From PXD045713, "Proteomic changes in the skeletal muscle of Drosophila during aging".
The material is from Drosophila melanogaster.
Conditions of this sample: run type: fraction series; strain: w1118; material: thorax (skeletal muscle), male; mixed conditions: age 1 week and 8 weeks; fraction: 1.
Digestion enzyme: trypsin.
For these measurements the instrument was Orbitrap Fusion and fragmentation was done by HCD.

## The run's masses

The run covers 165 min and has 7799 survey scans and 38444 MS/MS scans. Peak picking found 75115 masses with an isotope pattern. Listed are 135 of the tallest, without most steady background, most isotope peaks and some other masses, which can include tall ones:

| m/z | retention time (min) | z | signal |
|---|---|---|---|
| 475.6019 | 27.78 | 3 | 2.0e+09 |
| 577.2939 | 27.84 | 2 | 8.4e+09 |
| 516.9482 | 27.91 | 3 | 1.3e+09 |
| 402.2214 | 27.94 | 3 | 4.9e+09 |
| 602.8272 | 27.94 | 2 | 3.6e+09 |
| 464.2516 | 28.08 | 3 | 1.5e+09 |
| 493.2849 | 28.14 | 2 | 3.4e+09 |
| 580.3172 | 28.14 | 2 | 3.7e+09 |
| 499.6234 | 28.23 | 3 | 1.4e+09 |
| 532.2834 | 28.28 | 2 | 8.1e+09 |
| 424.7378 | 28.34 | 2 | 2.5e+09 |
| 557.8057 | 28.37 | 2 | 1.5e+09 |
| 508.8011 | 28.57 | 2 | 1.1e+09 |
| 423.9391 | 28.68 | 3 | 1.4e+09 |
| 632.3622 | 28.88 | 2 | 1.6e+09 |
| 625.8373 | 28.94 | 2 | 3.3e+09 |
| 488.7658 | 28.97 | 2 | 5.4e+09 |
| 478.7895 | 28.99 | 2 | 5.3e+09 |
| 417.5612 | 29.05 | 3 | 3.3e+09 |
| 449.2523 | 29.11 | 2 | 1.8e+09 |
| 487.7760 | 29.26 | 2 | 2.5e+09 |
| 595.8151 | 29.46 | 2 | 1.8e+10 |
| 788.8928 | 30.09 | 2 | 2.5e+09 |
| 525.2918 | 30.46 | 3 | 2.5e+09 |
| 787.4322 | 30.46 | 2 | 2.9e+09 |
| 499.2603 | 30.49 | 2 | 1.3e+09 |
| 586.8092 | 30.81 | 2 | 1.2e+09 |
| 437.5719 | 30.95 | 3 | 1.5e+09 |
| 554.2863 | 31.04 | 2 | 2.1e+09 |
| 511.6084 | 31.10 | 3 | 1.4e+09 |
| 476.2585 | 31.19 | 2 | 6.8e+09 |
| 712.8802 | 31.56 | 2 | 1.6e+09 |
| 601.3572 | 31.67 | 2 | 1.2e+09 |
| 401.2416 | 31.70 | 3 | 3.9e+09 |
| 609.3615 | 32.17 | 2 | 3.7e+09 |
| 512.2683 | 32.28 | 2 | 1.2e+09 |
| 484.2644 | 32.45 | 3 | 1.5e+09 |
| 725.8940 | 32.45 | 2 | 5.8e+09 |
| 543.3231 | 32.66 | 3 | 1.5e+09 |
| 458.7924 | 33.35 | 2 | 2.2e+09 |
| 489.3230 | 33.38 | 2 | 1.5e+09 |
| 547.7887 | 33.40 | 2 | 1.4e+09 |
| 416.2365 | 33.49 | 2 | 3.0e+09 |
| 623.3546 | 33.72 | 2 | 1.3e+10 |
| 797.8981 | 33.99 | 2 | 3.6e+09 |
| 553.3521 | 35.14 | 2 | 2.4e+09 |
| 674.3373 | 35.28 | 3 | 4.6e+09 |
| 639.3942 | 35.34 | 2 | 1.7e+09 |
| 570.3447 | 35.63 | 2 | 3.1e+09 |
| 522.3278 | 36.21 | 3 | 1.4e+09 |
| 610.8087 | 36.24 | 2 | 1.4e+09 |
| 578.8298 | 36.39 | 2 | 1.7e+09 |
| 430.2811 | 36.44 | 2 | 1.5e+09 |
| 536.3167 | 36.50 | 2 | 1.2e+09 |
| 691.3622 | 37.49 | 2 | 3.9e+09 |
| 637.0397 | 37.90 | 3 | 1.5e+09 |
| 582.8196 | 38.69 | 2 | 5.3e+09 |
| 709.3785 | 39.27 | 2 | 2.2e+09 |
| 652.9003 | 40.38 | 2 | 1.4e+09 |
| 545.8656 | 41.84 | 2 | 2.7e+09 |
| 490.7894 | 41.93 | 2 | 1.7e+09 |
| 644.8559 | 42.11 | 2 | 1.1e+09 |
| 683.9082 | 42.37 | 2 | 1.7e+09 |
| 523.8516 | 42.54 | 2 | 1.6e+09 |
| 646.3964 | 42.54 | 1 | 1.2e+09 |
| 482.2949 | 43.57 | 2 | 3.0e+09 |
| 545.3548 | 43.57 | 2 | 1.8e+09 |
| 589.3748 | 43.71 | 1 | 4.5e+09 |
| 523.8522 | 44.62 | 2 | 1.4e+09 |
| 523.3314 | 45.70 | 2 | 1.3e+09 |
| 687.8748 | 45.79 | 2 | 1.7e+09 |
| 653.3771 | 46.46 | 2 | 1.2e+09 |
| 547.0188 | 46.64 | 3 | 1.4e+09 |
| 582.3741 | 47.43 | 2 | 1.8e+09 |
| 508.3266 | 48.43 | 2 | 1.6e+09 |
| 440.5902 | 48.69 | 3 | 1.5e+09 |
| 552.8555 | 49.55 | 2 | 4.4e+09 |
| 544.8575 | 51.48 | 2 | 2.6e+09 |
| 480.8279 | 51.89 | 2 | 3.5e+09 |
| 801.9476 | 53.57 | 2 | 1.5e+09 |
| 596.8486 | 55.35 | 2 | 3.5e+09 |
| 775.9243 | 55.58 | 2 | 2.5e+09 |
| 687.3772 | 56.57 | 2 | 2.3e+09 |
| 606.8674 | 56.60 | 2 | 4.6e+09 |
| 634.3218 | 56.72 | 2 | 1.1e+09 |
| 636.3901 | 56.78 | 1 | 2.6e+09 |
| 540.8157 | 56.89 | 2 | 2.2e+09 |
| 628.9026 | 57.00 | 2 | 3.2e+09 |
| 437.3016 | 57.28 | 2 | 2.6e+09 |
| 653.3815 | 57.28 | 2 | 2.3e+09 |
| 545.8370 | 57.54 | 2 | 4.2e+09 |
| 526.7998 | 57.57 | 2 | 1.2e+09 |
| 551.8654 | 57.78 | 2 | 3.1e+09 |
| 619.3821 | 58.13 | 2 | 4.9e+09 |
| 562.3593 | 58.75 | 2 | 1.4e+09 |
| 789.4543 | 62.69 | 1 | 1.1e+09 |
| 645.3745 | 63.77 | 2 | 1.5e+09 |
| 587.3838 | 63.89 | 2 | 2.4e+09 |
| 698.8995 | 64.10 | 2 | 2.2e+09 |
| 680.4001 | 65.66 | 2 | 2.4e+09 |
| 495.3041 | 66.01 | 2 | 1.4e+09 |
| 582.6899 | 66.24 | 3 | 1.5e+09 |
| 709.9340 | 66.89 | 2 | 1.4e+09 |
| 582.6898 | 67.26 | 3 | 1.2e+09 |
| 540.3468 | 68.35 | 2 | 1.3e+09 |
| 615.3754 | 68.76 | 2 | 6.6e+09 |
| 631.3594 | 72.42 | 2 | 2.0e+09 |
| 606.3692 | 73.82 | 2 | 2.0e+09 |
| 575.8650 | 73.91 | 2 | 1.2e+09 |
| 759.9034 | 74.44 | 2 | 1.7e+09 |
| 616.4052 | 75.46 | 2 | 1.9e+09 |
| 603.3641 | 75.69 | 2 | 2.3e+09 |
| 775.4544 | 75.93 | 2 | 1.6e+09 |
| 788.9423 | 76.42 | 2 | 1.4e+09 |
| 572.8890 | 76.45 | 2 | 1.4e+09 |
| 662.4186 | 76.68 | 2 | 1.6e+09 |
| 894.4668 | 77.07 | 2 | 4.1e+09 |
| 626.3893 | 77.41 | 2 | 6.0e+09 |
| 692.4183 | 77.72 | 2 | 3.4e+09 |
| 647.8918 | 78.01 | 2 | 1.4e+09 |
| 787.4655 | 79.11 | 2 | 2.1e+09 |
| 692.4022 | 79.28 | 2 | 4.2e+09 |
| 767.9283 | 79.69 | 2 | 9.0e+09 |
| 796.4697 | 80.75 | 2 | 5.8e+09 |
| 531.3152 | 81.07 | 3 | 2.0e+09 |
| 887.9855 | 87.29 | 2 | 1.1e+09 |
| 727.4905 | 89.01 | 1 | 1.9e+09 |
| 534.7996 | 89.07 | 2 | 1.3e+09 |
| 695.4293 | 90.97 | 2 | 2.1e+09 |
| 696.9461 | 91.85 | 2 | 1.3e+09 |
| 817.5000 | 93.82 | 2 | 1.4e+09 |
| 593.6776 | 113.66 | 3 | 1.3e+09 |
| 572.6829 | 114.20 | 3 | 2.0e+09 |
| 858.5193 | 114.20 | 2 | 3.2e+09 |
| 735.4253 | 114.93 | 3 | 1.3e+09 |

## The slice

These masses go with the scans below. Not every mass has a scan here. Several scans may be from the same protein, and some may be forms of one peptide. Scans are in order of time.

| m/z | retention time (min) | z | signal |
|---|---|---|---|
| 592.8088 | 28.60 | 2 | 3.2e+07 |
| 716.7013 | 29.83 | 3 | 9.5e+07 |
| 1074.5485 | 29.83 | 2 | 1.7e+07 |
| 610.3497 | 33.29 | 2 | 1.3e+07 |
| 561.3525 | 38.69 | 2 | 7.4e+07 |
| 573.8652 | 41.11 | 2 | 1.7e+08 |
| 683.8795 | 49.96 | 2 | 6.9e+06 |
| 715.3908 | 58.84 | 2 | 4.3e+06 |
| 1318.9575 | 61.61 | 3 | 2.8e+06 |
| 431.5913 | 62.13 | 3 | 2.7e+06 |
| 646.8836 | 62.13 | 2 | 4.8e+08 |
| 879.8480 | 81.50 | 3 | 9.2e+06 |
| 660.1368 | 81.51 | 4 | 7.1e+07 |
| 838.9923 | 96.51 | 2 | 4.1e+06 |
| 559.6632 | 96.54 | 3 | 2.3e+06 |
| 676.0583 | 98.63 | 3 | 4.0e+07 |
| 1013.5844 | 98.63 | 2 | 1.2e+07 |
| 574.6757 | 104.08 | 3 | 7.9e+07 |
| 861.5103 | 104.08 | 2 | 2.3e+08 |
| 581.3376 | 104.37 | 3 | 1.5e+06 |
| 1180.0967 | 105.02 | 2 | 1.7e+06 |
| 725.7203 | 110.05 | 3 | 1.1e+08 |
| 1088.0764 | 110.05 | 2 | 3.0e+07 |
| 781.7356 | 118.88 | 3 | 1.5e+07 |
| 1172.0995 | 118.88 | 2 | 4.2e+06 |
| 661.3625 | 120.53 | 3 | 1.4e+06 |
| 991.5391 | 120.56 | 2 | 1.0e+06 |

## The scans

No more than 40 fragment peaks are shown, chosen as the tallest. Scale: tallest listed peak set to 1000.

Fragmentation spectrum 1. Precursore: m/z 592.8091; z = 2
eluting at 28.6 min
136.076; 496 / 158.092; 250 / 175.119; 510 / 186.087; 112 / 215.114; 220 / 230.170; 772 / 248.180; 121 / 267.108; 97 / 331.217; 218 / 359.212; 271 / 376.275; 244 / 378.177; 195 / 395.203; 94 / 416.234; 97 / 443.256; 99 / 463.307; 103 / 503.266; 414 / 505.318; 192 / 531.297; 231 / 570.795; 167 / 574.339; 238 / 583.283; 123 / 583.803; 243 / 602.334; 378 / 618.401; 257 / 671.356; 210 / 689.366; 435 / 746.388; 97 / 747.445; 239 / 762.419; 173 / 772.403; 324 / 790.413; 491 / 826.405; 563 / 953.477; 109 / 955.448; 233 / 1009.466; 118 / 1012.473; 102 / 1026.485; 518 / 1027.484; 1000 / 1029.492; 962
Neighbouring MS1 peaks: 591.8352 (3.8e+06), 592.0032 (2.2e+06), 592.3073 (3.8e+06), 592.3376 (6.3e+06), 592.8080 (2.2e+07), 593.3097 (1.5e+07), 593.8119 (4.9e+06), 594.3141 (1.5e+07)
Ion assignments:
y1	175.119
y3	395.203
y5	583.283
y8	826.405
b1	359.212
b2	416.234
b3	503.266
b4	602.334
b5	689.366
b6	790.413
b7	953.477
y1-NH3	158.092
y2-NH3	215.114
y3-NH3	378.177
b5-H2O	671.356
b6-H2O	772.403
a1	331.217
a4	574.339
a6	762.419
p-H2O 2+	583.803
imm(Y)	136.076
tag ion	230.170
Call: [TMT6plex]-EGSVSTYGR
Posterior probability: 99%
Protein: Transcription elongation factor SPT5 (Spt5, Q9V460)

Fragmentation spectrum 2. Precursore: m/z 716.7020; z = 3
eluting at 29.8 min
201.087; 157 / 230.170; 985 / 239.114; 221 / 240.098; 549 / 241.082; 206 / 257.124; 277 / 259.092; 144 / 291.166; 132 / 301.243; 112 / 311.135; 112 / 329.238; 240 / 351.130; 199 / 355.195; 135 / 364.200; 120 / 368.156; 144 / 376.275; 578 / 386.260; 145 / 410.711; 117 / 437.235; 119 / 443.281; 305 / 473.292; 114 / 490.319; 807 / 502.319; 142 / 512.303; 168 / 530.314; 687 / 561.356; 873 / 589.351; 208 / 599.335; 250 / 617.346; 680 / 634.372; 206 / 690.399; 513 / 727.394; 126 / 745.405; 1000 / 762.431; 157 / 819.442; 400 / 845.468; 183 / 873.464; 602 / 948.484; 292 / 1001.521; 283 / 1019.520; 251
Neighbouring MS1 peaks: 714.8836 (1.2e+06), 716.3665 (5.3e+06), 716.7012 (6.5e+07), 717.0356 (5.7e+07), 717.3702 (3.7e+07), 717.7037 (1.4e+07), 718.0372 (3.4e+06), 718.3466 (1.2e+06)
Ion assignments:
y1	376.275
y2	490.319
y3	561.356
y4	690.399
y5	819.442
y6	948.484
y7	1019.520
b1	329.238
b2	386.260
b3	443.281
b4	530.314
b5	617.346
b6	745.405
b7	873.464
b8	1001.521
y2-NH3	473.292
b4-H2O	512.303
b5-H2O	599.335
b6-H2O	727.394
a1	301.243
a4	502.319
a5	589.351
a7	845.468
internal AE	201.087
internal EE-H2O	241.082
internal QQ	257.124
internal EE	259.092
tag ion	230.170
Call: [TMT6plex]-VGGSSQQQQAEEEANK[TMT6plex]
Posterior probability: 99%
Protein: Oxidation resistance protein 1 (mtd, A0A0B4K620)

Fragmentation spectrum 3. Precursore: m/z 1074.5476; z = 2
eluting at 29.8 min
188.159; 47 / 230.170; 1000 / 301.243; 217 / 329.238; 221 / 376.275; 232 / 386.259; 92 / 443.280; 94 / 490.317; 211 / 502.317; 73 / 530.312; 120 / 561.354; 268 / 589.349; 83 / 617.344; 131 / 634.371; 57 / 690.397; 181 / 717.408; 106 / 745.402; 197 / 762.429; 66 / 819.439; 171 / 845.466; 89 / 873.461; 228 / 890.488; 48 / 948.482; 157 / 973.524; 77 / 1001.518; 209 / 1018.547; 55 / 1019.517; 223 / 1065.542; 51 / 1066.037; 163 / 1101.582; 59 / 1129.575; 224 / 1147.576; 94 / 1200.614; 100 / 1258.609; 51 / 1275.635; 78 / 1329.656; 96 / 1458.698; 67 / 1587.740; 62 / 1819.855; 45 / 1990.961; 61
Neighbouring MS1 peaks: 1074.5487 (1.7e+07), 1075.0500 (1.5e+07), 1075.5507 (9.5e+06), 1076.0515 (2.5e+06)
The same neutral mass as scan 2, in a different charge state and at about the same time. Recurring here: that scan's b8, y1, y2, y3, y4, y5, y6 and y7.
Ion assignments:
y1	376.275
y2	490.317
y3	561.354
y4	690.397
y5	819.439
y6	948.482
y7	1019.517
y8	1147.576
y9	1275.635
y15	1819.855
b1	329.238
b2	386.259
b3	443.280
b4	530.312
b5	617.344
b6	745.402
b7	873.461
b8	1001.518
b9	1129.575
b10	1200.614
b11	1329.656
b12	1458.698
b13	1587.740
y9-NH3	1258.609
a1	301.243
a4	502.317
a5	589.349
a6	717.408
a7	845.466
a8	973.524
a9	1101.582
p-H2O 2+	1065.542
p-NH3 2+	1066.037
tag ion	230.170
Call: [TMT6plex]-VGGSSQQQQAEEEANK[TMT6plex]
Posterior probability: 99%
Protein: Oxidation resistance protein 1 (mtd, A0A0B4K620)

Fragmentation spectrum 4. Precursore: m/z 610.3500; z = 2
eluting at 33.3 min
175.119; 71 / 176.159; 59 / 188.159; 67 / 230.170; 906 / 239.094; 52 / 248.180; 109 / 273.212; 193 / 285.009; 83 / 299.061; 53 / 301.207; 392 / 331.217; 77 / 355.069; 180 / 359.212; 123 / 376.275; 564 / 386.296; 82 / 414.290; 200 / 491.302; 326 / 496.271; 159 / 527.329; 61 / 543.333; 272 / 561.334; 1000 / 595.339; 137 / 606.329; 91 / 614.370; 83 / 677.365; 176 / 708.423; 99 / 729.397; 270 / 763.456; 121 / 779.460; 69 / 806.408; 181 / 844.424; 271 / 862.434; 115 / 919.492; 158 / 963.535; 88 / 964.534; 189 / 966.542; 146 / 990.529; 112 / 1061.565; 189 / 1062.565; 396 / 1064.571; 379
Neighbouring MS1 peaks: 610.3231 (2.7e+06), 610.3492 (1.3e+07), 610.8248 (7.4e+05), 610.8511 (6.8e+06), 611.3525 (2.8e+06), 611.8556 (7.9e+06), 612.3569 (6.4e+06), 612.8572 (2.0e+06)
Ion assignments:
y1	376.275
y2	491.302
y3	606.329
y4	677.365
y5	806.408
y6	919.492
b1	301.207
b2	414.290
b3	543.333
b4	614.370
b5	729.397
b6	844.424
a1	273.212
a2	386.296
tag ion	230.170
Call: [TMT6plex]-AIEADDK[TMT6plex]
Posterior probability: 99%
Protein: ARF GTPase-activating protein Git (Git, Q95RG8)

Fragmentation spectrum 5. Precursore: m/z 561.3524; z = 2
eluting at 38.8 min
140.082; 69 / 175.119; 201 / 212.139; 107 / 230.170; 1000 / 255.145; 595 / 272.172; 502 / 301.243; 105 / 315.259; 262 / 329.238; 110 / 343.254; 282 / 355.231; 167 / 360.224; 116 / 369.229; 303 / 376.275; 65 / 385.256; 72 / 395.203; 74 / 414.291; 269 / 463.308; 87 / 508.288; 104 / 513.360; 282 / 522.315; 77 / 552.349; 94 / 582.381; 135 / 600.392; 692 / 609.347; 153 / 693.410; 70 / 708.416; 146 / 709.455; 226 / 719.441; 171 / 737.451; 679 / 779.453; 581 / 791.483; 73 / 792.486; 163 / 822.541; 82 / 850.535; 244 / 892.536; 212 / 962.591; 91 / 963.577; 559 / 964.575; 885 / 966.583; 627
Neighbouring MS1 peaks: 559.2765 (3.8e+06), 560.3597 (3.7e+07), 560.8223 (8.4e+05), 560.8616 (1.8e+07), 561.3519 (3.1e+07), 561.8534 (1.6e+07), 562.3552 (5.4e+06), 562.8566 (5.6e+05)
Ion assignments:
y1	175.119
y2	272.172
y3	385.256
y4	522.315
y5	609.347
y6	708.416
y7	779.453
b1	343.254
b2	414.291
b3	513.360
b4	600.392
b5	737.451
b5 2+	369.229
b6	850.535
y2-NH3	255.145
b4-H2O	582.381
b5-H2O	719.441
b5-H2O 2+	360.224
a1	315.259
a5	709.455
a6	822.541
p-H2O 2+	552.349
internal AVSH	395.203
tag ion	230.170
Call: [TMT6plex]-IAVSHIPR
Posterior probability: 99%
Protein: Globin (glob1, Q9U1K3)

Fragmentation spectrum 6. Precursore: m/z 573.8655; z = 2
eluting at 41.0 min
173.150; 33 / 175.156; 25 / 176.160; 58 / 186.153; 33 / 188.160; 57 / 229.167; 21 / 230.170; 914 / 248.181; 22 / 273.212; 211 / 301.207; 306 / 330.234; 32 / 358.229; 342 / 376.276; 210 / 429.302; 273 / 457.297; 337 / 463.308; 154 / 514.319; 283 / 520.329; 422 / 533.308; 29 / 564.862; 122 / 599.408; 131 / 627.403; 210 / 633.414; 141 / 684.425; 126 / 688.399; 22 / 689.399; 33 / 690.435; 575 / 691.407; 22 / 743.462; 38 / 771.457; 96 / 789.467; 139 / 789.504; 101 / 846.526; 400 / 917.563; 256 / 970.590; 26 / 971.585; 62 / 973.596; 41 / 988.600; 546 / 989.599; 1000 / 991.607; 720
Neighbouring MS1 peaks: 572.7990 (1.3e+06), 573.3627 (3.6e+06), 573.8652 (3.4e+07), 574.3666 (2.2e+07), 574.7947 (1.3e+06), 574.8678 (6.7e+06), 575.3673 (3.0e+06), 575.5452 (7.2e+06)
Ion assignments:
y1	376.276
y2	463.308
y3	520.329
y4	633.414
y5	690.435
y6	789.504
y7	846.526
b1	301.207
b2	358.229
b3	457.297
b4	514.319
b5	627.403
b6	684.425
b7	771.457
a1	273.212
a2	330.234
a3	429.302
a5	599.408
a7	743.462
p-H2O 2+	564.862
tag ion	230.170
Call: [TMT6plex]-AGVGLGSK[TMT6plex]
Posterior probability: 99%
Protein: Sorbitol dehydrogenase (Sord2, O96299)

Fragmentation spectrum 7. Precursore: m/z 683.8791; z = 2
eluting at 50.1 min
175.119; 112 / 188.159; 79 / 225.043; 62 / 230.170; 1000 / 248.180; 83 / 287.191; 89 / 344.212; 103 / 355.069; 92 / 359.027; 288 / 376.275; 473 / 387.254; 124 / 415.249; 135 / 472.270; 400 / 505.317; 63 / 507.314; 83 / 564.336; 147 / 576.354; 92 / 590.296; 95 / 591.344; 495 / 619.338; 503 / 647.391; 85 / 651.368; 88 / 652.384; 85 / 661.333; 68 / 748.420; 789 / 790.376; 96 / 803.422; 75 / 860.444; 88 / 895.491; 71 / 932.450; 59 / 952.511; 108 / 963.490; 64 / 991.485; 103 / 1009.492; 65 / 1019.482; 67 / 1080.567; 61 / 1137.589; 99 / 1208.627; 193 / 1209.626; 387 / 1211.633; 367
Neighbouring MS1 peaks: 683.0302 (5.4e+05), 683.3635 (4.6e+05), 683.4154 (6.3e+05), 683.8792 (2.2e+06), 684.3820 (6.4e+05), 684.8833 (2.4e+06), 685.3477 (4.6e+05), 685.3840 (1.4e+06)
Ion assignments:
y1	376.275
y2	507.314
y3	564.336
y4	651.368
y5	748.420
y6	895.491
y7	952.511
y9	1080.567
b1	287.191
b2	344.212
b3	415.249
b4	472.270
b5	619.338
b7	803.422
b8	860.444
b9	991.485
a3	387.254
a5	591.344
a9	963.490
tag ion	230.170
Call: [TMT6plex]-GGAGFPSGMK[TMT6plex]
Posterior probability: 99%
Protein: NADH dehydrogenase [ubiquinone] flavoprotein 1, mitochondrial (ND-51, Q9VMI3)
Probably co-isolated: [TMT6plex]-SGSEAEAASPTALAAEK[TMT6plex], charge 3, m/z 683.37; its peaks: y2 505.317, y3 576.354, b4 590.296, y4 647.391, b5 661.333, b6 790.376, b8 932.450, b9 1019.482

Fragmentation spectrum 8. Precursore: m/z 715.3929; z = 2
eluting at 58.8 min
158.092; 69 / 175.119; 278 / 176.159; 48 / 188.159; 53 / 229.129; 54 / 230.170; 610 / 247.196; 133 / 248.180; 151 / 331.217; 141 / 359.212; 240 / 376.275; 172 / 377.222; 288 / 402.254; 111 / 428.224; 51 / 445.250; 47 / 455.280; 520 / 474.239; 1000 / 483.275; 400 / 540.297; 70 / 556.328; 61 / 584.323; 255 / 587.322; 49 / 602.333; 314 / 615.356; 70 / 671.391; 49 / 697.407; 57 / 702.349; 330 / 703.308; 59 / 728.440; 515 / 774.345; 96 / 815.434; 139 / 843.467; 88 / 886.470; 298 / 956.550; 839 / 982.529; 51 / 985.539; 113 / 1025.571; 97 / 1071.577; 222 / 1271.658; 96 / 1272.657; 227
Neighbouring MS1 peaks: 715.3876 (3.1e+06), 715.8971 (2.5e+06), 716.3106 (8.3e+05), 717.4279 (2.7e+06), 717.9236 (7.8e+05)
Ion assignments:
y1	175.119
y4	445.250
y6	615.356
y7	728.440
y8	843.467
y9	956.550
y10	1071.577
b1	359.212
b2	474.239
b3	587.322
b4	702.349
b5	815.434
b6	886.470
b7	985.539
y1-NH3	158.092
y2-NH3	229.129
y4-NH3	428.224
a1	331.217
tag ion	230.170
Call: [TMT6plex]-EDIDIAVQAAR
Posterior probability: 99%
Protein: aldehyde dehydrogenase (NAD(+)) (Q4QPQ0)

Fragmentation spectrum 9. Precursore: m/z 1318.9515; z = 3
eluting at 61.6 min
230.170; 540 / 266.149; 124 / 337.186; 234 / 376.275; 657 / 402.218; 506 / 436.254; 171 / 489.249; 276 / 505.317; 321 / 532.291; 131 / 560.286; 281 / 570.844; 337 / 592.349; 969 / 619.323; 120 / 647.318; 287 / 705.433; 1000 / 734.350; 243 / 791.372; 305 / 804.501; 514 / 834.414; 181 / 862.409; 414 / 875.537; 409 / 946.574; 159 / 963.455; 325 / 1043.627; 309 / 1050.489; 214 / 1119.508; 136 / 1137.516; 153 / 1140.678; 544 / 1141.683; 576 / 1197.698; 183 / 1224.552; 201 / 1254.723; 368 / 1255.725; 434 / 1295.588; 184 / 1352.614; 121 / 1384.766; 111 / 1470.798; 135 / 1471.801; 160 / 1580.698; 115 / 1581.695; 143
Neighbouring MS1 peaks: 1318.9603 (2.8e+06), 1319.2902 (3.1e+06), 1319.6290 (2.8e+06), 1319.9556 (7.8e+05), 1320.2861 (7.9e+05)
Ion assignments:
y1	376.275
y2	505.317
y3	592.349
y4	705.433
y5	804.501
y6	875.537
y7	946.574
y8	1043.627
y9	1140.678
y9 2+	570.844
y10	1197.698
y11	1254.723
y13	1470.798
b2	402.218
b3	489.249
b4	560.286
b5	647.318
b6	734.350
b7	791.372
b8	862.409
b9	963.455
b10	1050.489
b11	1137.516
b12	1224.552
b13	1295.588
b14	1352.614
b17	1580.698
b11-H2O	1119.508
a4	532.291
a5	619.323
a8	834.414
internal PPA	266.149
internal PPAA	337.186
internal PPAAV	436.254
tag ion	230.170
y9 M+1	1141.683
y11 M+1	1255.725
y13 M+1	1471.801
b17 M+1	1581.695
Call: [TMT6plex]-GDSASSGATSSSAGGGNFASGNNNEASEGGPPAAVLSEK[TMT6plex]
Posterior probability: 99%
Protein: Coronin (coro, A0A0B4KEJ7)

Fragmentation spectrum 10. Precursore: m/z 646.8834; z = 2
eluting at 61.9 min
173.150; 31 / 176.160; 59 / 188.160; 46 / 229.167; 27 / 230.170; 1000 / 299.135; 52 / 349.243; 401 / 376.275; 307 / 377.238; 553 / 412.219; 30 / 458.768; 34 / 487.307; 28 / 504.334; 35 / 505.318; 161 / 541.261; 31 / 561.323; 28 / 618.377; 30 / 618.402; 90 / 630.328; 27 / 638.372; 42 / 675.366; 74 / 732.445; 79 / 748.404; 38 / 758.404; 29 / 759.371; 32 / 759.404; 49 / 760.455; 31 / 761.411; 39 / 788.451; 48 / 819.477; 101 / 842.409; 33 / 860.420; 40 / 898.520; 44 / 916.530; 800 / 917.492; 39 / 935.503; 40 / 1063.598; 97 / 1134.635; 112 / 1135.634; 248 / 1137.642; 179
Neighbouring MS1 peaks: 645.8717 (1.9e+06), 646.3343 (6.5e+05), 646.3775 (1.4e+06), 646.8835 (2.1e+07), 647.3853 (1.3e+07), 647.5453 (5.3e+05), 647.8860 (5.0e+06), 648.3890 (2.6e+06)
Ion assignments:
y1	376.275
y2	505.318
y3	618.402
y4	732.445
y5	819.477
y6	916.530
y6 2+	458.768
b1	377.238
b3	561.323
b4	675.366
b5	788.451
b6	917.492
y2-H2O	487.307
y6-H2O	898.520
a1	349.243
a5	760.455
p-NH3 2+	638.372
internal PSN	299.135
internal PSNL	412.219
internal PSNLE	541.261
tag ion	230.170
Call: [TMT6plex]-FPSNLEK[TMT6plex]
Posterior probability: 99%
Protein: Globin (glob1, Q9U1K3)

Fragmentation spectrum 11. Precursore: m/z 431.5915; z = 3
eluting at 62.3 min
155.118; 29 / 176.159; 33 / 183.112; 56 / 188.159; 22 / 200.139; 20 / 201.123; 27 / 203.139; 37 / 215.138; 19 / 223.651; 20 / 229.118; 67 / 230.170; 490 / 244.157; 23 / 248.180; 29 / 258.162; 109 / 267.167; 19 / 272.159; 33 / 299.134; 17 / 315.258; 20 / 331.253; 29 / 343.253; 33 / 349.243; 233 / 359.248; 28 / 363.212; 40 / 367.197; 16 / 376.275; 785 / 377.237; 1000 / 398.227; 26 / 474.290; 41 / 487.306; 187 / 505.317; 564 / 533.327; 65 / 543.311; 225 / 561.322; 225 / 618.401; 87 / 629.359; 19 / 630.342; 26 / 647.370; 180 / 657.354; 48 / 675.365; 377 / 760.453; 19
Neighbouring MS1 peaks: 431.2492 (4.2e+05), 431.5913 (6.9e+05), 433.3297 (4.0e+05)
The same neutral mass as scan 10, in a different charge state and at about the same time. Shared peaks include that scan's b1, b3, b4, y1, y2 and y3.
Ion assignments:
y1	376.275
y2	505.317
y3	618.401
b1	377.237
b2	474.290
b3	561.322
b4	675.365
y1-NH3	359.248
y2-H2O	487.306
y2-H2O 2+	244.157
b3-H2O	543.311
b4-H2O	657.354
a1	349.243
a3	533.327
a4	647.370
internal PSN	299.134
tag ion	230.170
Call: [TMT6plex]-FPSNLEK[TMT6plex]
Posterior probability: 99%
Protein: Globin (glob1, Q9U1K3)

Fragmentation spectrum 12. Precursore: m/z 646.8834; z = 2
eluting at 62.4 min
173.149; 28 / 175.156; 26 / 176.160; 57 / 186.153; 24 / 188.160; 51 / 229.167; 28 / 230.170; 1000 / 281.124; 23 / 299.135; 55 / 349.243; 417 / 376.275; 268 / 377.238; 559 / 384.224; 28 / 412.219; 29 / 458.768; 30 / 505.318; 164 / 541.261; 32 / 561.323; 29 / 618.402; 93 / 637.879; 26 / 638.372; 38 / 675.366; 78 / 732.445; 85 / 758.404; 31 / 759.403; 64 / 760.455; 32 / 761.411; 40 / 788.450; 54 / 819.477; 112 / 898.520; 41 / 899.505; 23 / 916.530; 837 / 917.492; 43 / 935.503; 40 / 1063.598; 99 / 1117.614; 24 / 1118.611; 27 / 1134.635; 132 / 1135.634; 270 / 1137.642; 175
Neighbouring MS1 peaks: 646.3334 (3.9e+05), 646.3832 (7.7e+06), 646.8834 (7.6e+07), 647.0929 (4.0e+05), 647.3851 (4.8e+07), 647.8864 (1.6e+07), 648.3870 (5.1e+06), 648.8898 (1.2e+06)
Same precursor as scan 10. The peaks in common include scan 10's b6, y1, y2, y3, y4, y5, y6 and y6 2+.
Ion assignments:
y1	376.275
y2	505.318
y3	618.402
y4	732.445
y5	819.477
y6	916.530
y6 2+	458.768
b1	377.238
b3	561.323
b4	675.366
b5	788.450
b6	917.492
y6-H2O	898.520
y6-NH3	899.505
a1	349.243
a5	760.455
p-H2O 2+	637.879
p-NH3 2+	638.372
internal PSN-H2O	281.124
internal PSN	299.135
internal PSNL	412.219
internal PSNLE	541.261
tag ion	230.170
Call: [TMT6plex]-FPSNLEK[TMT6plex]
Posterior probability: 99%
Protein: Globin (glob1, Q9U1K3)

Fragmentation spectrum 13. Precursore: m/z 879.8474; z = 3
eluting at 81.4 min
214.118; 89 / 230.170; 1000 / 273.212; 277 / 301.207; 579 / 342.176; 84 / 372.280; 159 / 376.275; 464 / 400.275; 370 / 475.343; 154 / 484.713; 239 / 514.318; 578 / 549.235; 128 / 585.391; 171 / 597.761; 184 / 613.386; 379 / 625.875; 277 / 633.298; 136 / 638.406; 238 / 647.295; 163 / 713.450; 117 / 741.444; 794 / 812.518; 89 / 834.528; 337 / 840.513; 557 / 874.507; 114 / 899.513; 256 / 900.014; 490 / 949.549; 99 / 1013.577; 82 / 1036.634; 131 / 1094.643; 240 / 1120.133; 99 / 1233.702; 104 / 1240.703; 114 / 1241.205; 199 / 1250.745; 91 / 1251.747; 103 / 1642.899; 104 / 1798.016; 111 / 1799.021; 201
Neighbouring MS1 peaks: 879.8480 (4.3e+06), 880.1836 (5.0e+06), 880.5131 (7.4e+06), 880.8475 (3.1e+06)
Ion assignments:
y1	376.275
y2	475.343
y3	638.406
y5	834.528
y7	1094.643
y8	1250.745
y8 2+	625.875
y13	1798.016
y13 2+	899.513
b1	301.207
b2	400.275
b3	514.318
b4	613.386
b5	741.444
b6	840.513
b8	1036.634
a1	273.212
a2	372.280
a4	585.391
a5	713.450
a6	812.518
internal VN	214.118
internal NVQ	342.176
tag ion	230.170
y13 2+ M+1	900.014
y8 M+1	1251.747
y13 M+1	1799.021
Call: [TMT6plex]-AVNVQVPVHVDRPYPVYVK[TMT6plex]
Posterior probability: 99%
Protein: HL02234p (Vajk3, Q9V3Z9)

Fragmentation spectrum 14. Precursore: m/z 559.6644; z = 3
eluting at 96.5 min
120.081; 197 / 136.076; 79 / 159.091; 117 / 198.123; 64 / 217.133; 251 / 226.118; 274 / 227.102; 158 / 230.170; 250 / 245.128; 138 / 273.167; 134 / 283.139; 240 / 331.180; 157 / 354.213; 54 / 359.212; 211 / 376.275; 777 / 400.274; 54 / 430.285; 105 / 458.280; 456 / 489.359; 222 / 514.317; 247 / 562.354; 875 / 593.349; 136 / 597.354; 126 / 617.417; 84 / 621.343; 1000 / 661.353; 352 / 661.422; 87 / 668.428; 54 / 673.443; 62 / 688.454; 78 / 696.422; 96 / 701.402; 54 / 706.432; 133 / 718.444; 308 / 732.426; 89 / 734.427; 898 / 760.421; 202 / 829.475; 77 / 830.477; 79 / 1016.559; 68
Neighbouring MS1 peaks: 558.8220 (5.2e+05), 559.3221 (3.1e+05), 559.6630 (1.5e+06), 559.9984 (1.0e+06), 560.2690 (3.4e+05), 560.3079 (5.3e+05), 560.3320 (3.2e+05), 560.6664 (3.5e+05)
Ion assignments:
y1	376.275
y2	562.354
y3	661.422
y4	718.444
b1	359.212
b2	458.280
b3	621.343
b4	734.427
b7	1016.559
y2-NH3 2+	273.167
y5-NH3	829.475
a2	430.285
a3	593.349
a4	706.432
internal PQ-CO	198.123
internal PQ	226.118
internal PQG	283.139
imm(Y)	136.076
imm(W)	159.091
tag ion	230.170
y5-NH3 M+1	830.477
Call: [TMT6plex]-EVYLPQGVWK[TMT6plex]
Posterior probability: 99%
Protein: RH30917p (CG3141, Q86P63)

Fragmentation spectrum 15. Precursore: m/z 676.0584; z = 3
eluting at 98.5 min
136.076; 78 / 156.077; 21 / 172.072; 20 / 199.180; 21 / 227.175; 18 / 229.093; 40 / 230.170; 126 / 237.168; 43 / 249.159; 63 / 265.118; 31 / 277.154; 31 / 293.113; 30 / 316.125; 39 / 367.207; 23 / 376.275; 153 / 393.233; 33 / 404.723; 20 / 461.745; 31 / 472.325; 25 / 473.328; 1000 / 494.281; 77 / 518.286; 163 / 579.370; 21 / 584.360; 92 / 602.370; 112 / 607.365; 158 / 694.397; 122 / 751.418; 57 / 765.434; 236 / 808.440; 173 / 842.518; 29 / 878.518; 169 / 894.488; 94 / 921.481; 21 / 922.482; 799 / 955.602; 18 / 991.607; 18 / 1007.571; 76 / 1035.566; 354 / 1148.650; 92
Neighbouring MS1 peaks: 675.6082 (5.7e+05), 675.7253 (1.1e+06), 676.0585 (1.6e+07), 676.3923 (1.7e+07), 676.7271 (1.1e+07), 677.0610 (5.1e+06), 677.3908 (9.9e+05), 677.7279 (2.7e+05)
Ion assignments:
y1	376.275
y2	473.328
y2 2+	237.168
y3	602.370
y4	765.434
y5	878.518
y6	991.607
b1	393.233
b2	494.281
b3	607.365
b4	694.397
b5	751.418
b6	808.440
b7	922.482
b8	1035.566
b9	1148.650
y3-H2O	584.360
a3	579.370
a7	894.488
a8	1007.571
internal GN	172.072
internal LI-CO	199.180
internal LI	227.175
internal GGN	229.093
internal IY-CO	249.159
internal YE-CO	265.118
internal IY	277.154
internal YE	293.113
internal SGGN	316.125
imm(Y)	136.076
tag ion	230.170
Call: [TMT6plex]-YTISGGNLIIYEPK[TMT6plex]
Posterior probability: 99%
Protein: Contactin (Cont, Q9VN14)

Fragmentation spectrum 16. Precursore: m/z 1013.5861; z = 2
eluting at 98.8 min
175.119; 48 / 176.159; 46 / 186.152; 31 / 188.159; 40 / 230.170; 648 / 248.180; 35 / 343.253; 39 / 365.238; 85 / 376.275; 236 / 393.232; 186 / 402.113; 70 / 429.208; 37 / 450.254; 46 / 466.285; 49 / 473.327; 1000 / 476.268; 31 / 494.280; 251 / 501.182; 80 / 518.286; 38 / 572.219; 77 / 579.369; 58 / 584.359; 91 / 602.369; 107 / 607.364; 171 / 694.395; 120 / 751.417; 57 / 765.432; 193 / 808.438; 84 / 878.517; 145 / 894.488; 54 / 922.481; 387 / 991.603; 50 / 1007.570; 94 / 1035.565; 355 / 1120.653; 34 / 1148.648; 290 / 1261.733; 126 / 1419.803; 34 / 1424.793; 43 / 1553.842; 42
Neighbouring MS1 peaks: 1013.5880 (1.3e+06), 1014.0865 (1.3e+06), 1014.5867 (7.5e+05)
Same neutral mass as scan 15, at another charge and at about the same time. Shared peaks include scan 15's b8, b9, y1, y2, y3, y4, y5 and y6.
Ion assignments:
y1	376.275
y2	473.327
y3	602.369
y4	765.432
y5	878.517
y6	991.603
y11	1419.803
b1	393.232
b2	494.280
b3	607.364
b4	694.395
b5	751.417
b6	808.438
b7	922.481
b8	1035.565
b9	1148.648
b10	1261.733
b11	1424.793
b12	1553.842
y3-H2O	584.359
b2-H2O	476.268
a1	365.238
a2	466.285
a3	579.369
a7	894.488
a8	1007.570
a9	1120.653
tag ion	230.170
Call: [TMT6plex]-YTISGGNLIIYEPK[TMT6plex]
Posterior probability: 99%
Protein: Contactin (Cont, Q9VN14)

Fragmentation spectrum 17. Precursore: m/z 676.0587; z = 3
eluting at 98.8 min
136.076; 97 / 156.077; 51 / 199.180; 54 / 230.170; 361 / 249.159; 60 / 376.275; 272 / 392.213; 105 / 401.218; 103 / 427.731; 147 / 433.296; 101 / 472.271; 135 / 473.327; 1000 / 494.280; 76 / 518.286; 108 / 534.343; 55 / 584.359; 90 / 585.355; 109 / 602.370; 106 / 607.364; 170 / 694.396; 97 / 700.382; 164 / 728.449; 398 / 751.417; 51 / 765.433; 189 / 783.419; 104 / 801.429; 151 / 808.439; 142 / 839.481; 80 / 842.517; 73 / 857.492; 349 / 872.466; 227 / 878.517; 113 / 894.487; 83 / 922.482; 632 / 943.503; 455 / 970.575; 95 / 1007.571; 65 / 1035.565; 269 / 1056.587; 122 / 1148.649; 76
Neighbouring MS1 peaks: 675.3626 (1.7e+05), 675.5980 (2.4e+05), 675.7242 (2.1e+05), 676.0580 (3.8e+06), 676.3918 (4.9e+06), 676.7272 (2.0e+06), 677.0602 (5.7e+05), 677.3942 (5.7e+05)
The same precursor as scan 15 and at about the same time. Recurring here: scan 15's b7, b8, b9, y1, y2, y3, y4 and y5.
Ion assignments:
y1	376.275
y2	473.327
y3	602.370
y4	765.433
y5	878.517
b2	494.280
b3	607.364
b4	694.396
b5	751.417
b6	808.439
b7	922.482
b8	1035.565
b9	1148.649
y3-H2O	584.359
a7	894.487
a8	1007.571
imm(Y)	136.076
tag ion	230.170
Call: [TMT6plex]-YTISGGNLIIYEPK[TMT6plex]
Posterior probability: 99%
Protein: Contactin (Cont, Q9VN14)

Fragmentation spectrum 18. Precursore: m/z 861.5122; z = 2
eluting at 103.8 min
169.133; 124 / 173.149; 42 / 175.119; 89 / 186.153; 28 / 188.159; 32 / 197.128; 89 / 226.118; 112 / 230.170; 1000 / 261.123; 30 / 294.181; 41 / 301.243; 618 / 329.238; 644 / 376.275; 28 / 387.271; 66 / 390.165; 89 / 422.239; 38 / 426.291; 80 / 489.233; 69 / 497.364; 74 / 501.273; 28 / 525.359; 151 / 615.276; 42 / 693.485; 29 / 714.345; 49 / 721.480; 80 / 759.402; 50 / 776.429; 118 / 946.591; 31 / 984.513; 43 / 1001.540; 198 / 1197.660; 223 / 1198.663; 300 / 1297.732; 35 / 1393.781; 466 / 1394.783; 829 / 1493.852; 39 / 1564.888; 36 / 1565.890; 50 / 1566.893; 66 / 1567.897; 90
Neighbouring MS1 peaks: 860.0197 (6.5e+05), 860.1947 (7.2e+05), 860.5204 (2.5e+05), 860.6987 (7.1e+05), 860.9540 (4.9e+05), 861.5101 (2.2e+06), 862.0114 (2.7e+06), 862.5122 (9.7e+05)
Ion assignments:
y1	175.119
y3	387.271
y6	776.429
y8	1001.540
y8 2+	501.273
y10	1197.660
y12	1393.781
b1	329.238
b2	426.291
b3	525.359
b5	721.480
b7	946.591
y6-NH3	759.402
y8-NH3	984.513
a1	301.243
a3	497.364
a5	693.485
internal PV-CO	169.133
internal PV	197.128
internal PQ	226.118
internal PY	261.123
internal PVP	294.181
internal PYE	390.165
internal PVPQ	422.239
internal PYEV	489.233
internal PQPYE	615.276
internal PQPYEV	714.345
tag ion	230.170
y10 M+1	1198.663
Call: [TMT6plex]-VPVPVPQPYEVIR
Posterior probability: 99%
Protein: HL02234p (Vajk3, Q9V3Z9)

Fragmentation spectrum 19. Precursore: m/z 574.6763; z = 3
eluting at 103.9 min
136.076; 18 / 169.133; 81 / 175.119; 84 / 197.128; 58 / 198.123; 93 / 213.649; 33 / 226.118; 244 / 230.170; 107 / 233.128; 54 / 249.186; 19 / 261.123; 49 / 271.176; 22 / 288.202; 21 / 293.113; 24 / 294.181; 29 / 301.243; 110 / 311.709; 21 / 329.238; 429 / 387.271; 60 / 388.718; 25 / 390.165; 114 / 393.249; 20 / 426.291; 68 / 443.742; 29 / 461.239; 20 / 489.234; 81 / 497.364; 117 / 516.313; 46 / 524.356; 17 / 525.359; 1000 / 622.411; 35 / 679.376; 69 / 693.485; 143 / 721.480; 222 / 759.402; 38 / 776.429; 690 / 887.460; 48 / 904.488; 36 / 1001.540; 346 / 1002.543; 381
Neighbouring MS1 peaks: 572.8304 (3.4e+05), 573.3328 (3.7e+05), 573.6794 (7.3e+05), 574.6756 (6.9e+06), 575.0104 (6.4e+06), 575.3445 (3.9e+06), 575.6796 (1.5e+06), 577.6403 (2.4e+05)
Same neutral mass as scan 18, at another charge and at about the same time. The peaks in common include scan 18's b1, b2, b3, b5, y1, y3, y6 and y8.
Ion assignments:
y1	175.119
y2	288.202
y3	387.271
y4	516.313
y5	679.376
y6	776.429
y6 2+	388.718
y7	904.488
y8	1001.540
b1	329.238
b2	426.291
b3	525.359
b4	622.411
b5	721.480
y2-NH3	271.176
y6-NH3	759.402
y7-NH3	887.460
y7-H2O 2+	443.742
a1	301.243
a3	497.364
a5	693.485
internal PV-CO	169.133
internal PV	197.128
internal PQ-CO	198.123
internal PQ	226.118
internal PY-CO	233.128
internal PY	261.123
internal YE	293.113
internal PVP	294.181
internal PYE	390.165
internal PVPV	393.249
internal PYEV	489.234
imm(Y)	136.076
tag ion	230.170
y8 M+1	1002.543
Call: [TMT6plex]-VPVPVPQPYEVIR
Posterior probability: 99%
Protein: HL02234p (Vajk3, Q9V3Z9)

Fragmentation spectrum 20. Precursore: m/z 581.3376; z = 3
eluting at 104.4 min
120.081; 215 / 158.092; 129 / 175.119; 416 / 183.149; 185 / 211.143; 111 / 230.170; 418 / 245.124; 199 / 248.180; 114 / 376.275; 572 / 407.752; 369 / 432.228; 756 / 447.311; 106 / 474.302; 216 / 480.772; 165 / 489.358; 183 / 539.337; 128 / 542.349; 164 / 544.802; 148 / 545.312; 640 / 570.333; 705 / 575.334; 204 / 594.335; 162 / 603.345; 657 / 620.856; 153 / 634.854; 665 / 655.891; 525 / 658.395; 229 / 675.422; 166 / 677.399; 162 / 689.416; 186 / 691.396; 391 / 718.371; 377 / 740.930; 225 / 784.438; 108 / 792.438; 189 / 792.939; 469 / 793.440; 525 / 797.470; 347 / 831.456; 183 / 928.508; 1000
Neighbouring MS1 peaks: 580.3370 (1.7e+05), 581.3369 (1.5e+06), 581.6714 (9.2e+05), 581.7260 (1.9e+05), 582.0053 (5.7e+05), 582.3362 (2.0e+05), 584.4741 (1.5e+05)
Ion assignments:
y1	175.119
y4	474.302
y5	603.345
y6	718.371
y7	831.456
y8	928.508
y11 2+	655.891
b2	432.228
b3	545.312
b4	658.395
b5 2+	407.752
b8 2+	570.333
b9 2+	634.854
b10 2+	691.396
b11 2+	740.930
y1-NH3	158.092
y2-NH3	245.124
b5-NH3	797.470
p-H2O 3+	575.334
internal PL-CO	183.149
internal PL	211.143
tag ion	230.170
Call: [TMT6plex]-SDLLRPLDELVSR
Posterior probability: 99%
Protein: IP01061p (BEST:GH12586, Q9VSX2)

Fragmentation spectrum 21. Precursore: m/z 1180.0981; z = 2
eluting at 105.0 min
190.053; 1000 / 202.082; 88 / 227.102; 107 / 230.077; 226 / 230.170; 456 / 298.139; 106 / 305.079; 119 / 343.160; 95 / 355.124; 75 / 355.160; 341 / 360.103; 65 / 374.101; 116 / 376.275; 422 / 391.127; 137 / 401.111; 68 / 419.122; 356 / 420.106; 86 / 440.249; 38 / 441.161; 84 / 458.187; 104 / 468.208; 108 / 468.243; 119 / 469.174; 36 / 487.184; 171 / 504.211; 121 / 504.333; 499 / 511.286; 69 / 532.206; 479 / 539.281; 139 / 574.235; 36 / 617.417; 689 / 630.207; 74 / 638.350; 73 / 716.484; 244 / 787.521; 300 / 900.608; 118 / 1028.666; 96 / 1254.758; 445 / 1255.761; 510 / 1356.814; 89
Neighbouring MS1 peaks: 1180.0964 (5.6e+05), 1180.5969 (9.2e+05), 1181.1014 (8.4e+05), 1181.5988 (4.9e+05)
Ion assignments:
y1	376.275
y2	504.333
y3	617.417
y4	716.484
y5	787.521
y6	900.608
y7	1028.666
y9	1254.758
b1	190.053
b2	305.079
b3	419.122
b4	532.206
b3-CH4SO	355.124
b3-H2O	401.111
b4-CH4SO	468.208
b5-NH3	630.207
a3	391.127
a4	504.211
internal DN-CO	202.082
internal PE	227.102
internal DN	230.077
internal DNI	343.160
internal PEQ	355.160
internal DED	360.103
internal DNID	458.187
internal PEQI	468.243
internal PEQIA	539.281
internal PEQIAV	638.350
tag ion	230.170
y9 M+1	1255.761
Call: [Acetyl]-M[Oxidation]DNIDEDLTPEQIAVLQK[TMT6plex]
Posterior probability: 99%
Protein: Troponin C, isoform 2 (TpnC47D, P47948)

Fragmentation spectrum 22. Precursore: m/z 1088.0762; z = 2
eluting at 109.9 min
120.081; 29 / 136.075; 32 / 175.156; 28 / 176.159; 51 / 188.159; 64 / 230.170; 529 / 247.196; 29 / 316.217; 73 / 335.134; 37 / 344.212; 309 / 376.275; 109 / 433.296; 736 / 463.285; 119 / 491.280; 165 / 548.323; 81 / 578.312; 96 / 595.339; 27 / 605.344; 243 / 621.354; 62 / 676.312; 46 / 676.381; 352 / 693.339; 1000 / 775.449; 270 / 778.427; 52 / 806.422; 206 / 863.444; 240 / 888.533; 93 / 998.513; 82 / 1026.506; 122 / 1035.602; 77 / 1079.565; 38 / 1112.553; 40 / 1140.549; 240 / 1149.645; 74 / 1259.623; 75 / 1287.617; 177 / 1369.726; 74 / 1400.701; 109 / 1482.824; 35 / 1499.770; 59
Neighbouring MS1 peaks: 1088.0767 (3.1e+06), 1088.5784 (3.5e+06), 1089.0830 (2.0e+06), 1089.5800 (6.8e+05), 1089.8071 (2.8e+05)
Ion assignments:
y1	376.275
y2	433.296
y3	548.323
y4	605.344
y5	676.381
y6	775.449
y7	888.533
y8	1035.602
y9	1149.645
y11	1369.726
y12	1482.824
b1	344.212
b2	491.280
b3	578.312
b4	693.339
b5	806.422
b6	863.444
b7	1026.506
b8	1140.549
b9	1287.617
b10	1400.701
b11	1499.770
b4-NH3	676.312
a1	316.217
a2	463.285
a5	778.427
a7	998.513
a8	1112.553
a9	1259.623
p-NH3 2+	1079.565
internal GYN	335.134
imm(F)	120.081
imm(Y)	136.075
tag ion	230.170
Call: [TMT6plex]-NFSDIGYNFIVAGDGK[TMT6plex]
Posterior probability: 99%
Protein: Peptidoglycan-recognition protein SB1 (PGRP-SB1, Q70PY2)

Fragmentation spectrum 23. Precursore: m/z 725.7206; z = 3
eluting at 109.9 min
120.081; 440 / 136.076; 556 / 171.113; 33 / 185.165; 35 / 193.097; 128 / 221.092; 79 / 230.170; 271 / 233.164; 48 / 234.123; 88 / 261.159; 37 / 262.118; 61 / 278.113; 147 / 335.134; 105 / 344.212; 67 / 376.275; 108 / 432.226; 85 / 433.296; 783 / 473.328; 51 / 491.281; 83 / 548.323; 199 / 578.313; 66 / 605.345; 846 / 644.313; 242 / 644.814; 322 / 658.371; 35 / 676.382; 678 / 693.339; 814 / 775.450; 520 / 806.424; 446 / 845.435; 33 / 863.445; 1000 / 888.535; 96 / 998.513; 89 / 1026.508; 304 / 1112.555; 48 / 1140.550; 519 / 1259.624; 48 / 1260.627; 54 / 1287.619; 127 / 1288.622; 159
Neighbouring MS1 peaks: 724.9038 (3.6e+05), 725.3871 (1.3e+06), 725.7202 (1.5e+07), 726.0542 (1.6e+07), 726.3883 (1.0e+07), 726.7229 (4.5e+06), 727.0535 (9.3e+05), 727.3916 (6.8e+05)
Same neutral mass as scan 22, in a different charge state and at about the same time. Shared peaks include scan 22's b9, y1, y2, y3, y4, y5, y6 and y7.
Ion assignments:
y1	376.275
y2	433.296
y3	548.323
y4	605.345
y5	676.382
y6	775.450
y7	888.535
b1	344.212
b2	491.281
b3	578.313
b4	693.339
b5	806.424
b6	863.445
b7	1026.508
b8	1140.550
b9	1287.619
y5-H2O	658.371
b6-H2O	845.435
a7	998.513
a8	1112.555
a9	1259.624
internal IG	171.113
internal GY-CO	193.097
internal GY	221.092
internal FI-CO	233.164
internal NF-CO	234.123
internal FI	261.159
internal NF	262.118
internal YN	278.113
internal GYN	335.134
imm(F)	120.081
imm(Y)	136.076
tag ion	230.170
a9 M+1	1260.627
b9 M+1	1288.622
Call: [TMT6plex]-NFSDIGYNFIVAGDGK[TMT6plex]
Posterior probability: 99%
Protein: Peptidoglycan-recognition protein SB1 (PGRP-SB1, Q70PY2)

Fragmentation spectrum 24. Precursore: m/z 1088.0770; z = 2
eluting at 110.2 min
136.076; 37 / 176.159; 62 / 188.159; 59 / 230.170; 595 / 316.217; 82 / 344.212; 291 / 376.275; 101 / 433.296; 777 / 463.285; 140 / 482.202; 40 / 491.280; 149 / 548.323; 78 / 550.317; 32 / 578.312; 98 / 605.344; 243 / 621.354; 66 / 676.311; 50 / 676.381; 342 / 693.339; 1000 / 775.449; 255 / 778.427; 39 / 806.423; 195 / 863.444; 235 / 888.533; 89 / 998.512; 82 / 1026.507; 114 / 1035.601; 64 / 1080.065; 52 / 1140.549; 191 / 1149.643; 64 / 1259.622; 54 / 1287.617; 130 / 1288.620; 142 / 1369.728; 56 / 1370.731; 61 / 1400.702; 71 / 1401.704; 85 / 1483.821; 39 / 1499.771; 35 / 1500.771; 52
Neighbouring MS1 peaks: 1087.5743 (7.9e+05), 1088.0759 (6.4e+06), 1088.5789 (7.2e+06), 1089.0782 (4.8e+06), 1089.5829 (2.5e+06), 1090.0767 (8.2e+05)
The same neutral mass as scan 23, at another charge and at about the same time. Recurring here: that scan's b9, y1, y2, y3, y4, y5, y6 and y7.
Ion assignments:
y1	376.275
y2	433.296
y3	548.323
y4	605.344
y5	676.381
y6	775.449
y7	888.533
y8	1035.601
y9	1149.643
y11	1369.728
b1	344.212
b2	491.280
b3	578.312
b4	693.339
b5	806.423
b6	863.444
b7	1026.507
b8	1140.549
b9	1287.617
b10	1400.702
b11	1499.771
b4-NH3	676.311
a1	316.217
a2	463.285
a3	550.317
a5	778.427
a7	998.512
a9	1259.622
internal GYNF	482.202
imm(Y)	136.076
tag ion	230.170
b9 M+1	1288.620
y11 M+1	1370.731
b10 M+1	1401.704
b11 M+1	1500.771
Call: [TMT6plex]-NFSDIGYNFIVAGDGK[TMT6plex]
Posterior probability: 99%
Protein: Peptidoglycan-recognition protein SB1 (PGRP-SB1, Q70PY2)

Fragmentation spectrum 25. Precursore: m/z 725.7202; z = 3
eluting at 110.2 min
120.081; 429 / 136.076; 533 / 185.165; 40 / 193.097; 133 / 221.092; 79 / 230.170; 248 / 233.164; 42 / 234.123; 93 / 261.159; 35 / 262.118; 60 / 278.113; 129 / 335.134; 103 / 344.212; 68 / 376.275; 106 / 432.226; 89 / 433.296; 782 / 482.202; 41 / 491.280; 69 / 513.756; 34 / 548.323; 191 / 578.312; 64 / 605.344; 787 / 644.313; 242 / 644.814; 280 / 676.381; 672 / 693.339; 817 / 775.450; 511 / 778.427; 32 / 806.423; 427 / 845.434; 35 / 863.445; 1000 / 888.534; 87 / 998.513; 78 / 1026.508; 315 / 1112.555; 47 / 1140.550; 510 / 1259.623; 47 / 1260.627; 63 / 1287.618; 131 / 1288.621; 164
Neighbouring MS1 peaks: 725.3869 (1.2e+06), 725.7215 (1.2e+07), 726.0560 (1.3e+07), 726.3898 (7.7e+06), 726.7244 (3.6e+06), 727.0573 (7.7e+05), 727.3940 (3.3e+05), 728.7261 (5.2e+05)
The same neutral mass as scan 24, at another charge and at about the same time. The peaks in common include that scan's b9, y1, y2, y3, y4, y5, y6 and y7.
Ion assignments:
y1	376.275
y2	433.296
y3	548.323
y4	605.344
y5	676.381
y6	775.450
y7	888.534
b1	344.212
b2	491.280
b3	578.312
b4	693.339
b5	806.423
b6	863.445
b7	1026.508
b8	1140.550
b9	1287.618
b6-H2O	845.434
a5	778.427
a7	998.513
a8	1112.555
a9	1259.623
internal GY-CO	193.097
internal GY	221.092
internal FI-CO	233.164
internal NF-CO	234.123
internal FI	261.159
internal NF	262.118
internal YN	278.113
internal GYN	335.134
internal GYNF	482.202
imm(F)	120.081
imm(Y)	136.076
tag ion	230.170
a9 M+1	1260.627
b9 M+1	1288.621
Call: [TMT6plex]-NFSDIGYNFIVAGDGK[TMT6plex]
Posterior probability: 99%
Protein: Peptidoglycan-recognition protein SB1 (PGRP-SB1, Q70PY2)

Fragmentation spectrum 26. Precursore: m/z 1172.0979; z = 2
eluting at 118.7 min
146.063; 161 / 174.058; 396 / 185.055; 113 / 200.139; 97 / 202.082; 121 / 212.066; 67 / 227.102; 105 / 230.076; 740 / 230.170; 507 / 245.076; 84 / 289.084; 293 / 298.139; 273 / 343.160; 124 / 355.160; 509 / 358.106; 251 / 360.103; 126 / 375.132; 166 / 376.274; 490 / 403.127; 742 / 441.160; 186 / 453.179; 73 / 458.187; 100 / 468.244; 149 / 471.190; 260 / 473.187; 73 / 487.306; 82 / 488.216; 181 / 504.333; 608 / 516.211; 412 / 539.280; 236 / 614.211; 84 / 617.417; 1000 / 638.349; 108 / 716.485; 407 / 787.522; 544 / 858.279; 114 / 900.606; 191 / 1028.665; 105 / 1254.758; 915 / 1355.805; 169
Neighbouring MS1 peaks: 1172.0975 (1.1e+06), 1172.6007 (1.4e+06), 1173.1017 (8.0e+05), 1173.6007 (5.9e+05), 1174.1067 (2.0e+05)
Against scan 21, this peptide measures about 16.00 Da lighter. The peaks in common include that scan's y1, y2, y3, y4, y5, y6, y7 and y9. Shifted by that mass: that scan's b1 to 174.058, b2 to 289.084, b3 to 403.127, b4 to 516.211.
Ion assignments:
y1	376.274
y2	504.333
y3	617.417
y4	716.485
y5	787.522
y6	900.606
y7	1028.665
y9	1254.758
y10	1355.805
b1	174.058
b2	289.084
b3	403.127
b4	516.211
y2-NH3	487.306
b5-NH3	614.211
b7-NH3	858.279
a1	146.063
a3	375.132
a4	488.216
internal DN-CO	202.082
internal PE	227.102
internal DN	230.076
internal DE	245.076
internal DNI	343.160
internal PEQ	355.160
internal DED	360.103
internal DNID	458.187
internal PEQI	468.244
internal IDED	473.187
internal PEQIA	539.280
internal PEQIAV	638.349
tag ion	230.170
Call: [Acetyl]-MDNIDEDLTPEQIAVLQK[TMT6plex]
Posterior probability: 99%
Protein: Troponin C, isoform 2 (TpnC47D, P47948)

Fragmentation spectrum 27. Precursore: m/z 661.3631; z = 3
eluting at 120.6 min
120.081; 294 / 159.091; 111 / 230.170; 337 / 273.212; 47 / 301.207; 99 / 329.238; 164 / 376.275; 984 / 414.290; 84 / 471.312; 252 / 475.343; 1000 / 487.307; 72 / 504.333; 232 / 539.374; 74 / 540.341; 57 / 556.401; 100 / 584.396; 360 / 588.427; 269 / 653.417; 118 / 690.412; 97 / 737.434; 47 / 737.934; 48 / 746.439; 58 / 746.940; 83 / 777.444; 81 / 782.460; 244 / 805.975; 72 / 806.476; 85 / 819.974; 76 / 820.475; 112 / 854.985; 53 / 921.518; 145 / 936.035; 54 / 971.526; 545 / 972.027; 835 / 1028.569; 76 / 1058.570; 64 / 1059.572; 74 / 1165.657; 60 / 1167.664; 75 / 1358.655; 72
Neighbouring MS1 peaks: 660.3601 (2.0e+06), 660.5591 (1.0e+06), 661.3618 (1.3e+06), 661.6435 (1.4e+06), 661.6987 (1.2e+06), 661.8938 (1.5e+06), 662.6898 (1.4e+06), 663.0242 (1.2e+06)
Ion assignments:
y1	376.275
y2	504.333
y3	690.412
y4	777.444
b1	329.238
b3	539.374
b4	653.417
b5	782.460
b7	1058.570
y2-NH3	487.307
imm(F)	120.081
imm(W)	159.091
tag ion	230.170
b7 M+1	1059.572
Call: [TMT6plex]-VPLNEFEFSWQK[TMT6plex]
Posterior probability: 99%
Protein: Probable ATP-dependent RNA helicase pitchoune (pit, Q9VD51)

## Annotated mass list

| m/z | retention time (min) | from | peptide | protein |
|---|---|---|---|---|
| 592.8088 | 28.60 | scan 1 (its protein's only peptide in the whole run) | [TMT6plex]-EGSVSTYGR | Spt5 (rests on one peptide) |
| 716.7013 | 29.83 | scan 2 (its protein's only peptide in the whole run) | [TMT6plex]-VGGSSQQQQAEEEANK[TMT6plex] | mtd (rests on one peptide) |
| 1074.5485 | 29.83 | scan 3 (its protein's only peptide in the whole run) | [TMT6plex]-VGGSSQQQQAEEEANK[TMT6plex] | mtd (rests on one peptide) |
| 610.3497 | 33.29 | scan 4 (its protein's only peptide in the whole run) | [TMT6plex]-AIEADDK[TMT6plex] | Git (rests on one peptide) |
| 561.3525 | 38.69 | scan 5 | [TMT6plex]-IAVSHIPR | glob1 |
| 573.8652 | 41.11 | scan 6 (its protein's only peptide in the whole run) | [TMT6plex]-AGVGLGSK[TMT6plex] | Sord2 (rests on one peptide) |
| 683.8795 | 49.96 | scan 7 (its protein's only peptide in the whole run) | [TMT6plex]-GGAGFPSGMK[TMT6plex] | ND-51 (rests on one peptide) |
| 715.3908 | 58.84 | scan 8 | [TMT6plex]-EDIDIAVQAAR | aldehyde dehydrogenase (NAD(+)) (Q4QPQ0) |
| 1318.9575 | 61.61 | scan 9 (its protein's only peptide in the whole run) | [TMT6plex]-GDSASSGATSSSAGGGNFASGNNNEASEGGPPAAVLSEK[TMT6plex] | coro (rests on one peptide) |
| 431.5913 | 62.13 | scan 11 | [TMT6plex]-FPSNLEK[TMT6plex] | glob1 |
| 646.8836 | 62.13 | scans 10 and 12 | [TMT6plex]-FPSNLEK[TMT6plex] | glob1 |
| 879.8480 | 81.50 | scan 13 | [TMT6plex]-AVNVQVPVHVDRPYPVYVK[TMT6plex] | Vajk3 |
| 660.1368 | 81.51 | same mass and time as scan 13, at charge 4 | [TMT6plex]-AVNVQVPVHVDRPYPVYVK[TMT6plex] | Vajk3 |
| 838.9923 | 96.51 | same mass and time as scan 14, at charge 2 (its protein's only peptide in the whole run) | [TMT6plex]-EVYLPQGVWK[TMT6plex] | RH30917p (Q86P63) (rests on one peptide) |
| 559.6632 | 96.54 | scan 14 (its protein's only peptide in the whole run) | [TMT6plex]-EVYLPQGVWK[TMT6plex] | RH30917p (Q86P63) (rests on one peptide) |
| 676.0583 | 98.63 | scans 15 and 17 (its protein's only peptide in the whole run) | [TMT6plex]-YTISGGNLIIYEPK[TMT6plex] | Cont (rests on one peptide) |
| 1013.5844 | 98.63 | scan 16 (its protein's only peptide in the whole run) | [TMT6plex]-YTISGGNLIIYEPK[TMT6plex] | Cont (rests on one peptide) |
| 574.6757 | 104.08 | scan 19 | [TMT6plex]-VPVPVPQPYEVIR | Vajk3 |
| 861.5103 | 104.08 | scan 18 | [TMT6plex]-VPVPVPQPYEVIR | Vajk3 |
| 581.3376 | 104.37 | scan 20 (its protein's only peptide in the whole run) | [TMT6plex]-SDLLRPLDELVSR | IP01061p (Q9VSX2) (rests on one peptide) |
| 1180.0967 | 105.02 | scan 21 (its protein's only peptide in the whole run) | [Acetyl]-M[Oxidation]DNIDEDLTPEQIAVLQK[TMT6plex] | TpnC47D (rests on one peptide) |
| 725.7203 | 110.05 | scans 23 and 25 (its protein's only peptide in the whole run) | [TMT6plex]-NFSDIGYNFIVAGDGK[TMT6plex] | PGRP-SB1 (rests on one peptide) |
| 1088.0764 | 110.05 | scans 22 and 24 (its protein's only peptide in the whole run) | [TMT6plex]-NFSDIGYNFIVAGDGK[TMT6plex] | PGRP-SB1 (rests on one peptide) |
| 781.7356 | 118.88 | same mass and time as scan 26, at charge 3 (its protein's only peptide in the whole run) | [Acetyl]-MDNIDEDLTPEQIAVLQK[TMT6plex] | TpnC47D (rests on one peptide) |
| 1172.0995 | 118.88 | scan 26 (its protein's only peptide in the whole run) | [Acetyl]-MDNIDEDLTPEQIAVLQK[TMT6plex] | TpnC47D (rests on one peptide) |
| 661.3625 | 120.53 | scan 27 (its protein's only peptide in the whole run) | [TMT6plex]-VPLNEFEFSWQK[TMT6plex] | pit (rests on one peptide) |
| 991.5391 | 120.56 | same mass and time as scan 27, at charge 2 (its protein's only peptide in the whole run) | [TMT6plex]-VPLNEFEFSWQK[TMT6plex] | pit (rests on one peptide) |

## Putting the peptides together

- Scans 5, 10, 11 and 12: 2 peptides of Globin (glob1, Q9U1K3). These scans cover residues 35-41 and 92-99 of its 153 residues.
- Scans 13, 18 and 19: 2 peptides of HL02234p (Vajk3, Q9V3Z9). These scans cover residues 170-182 and 219-237 of its 277 residues.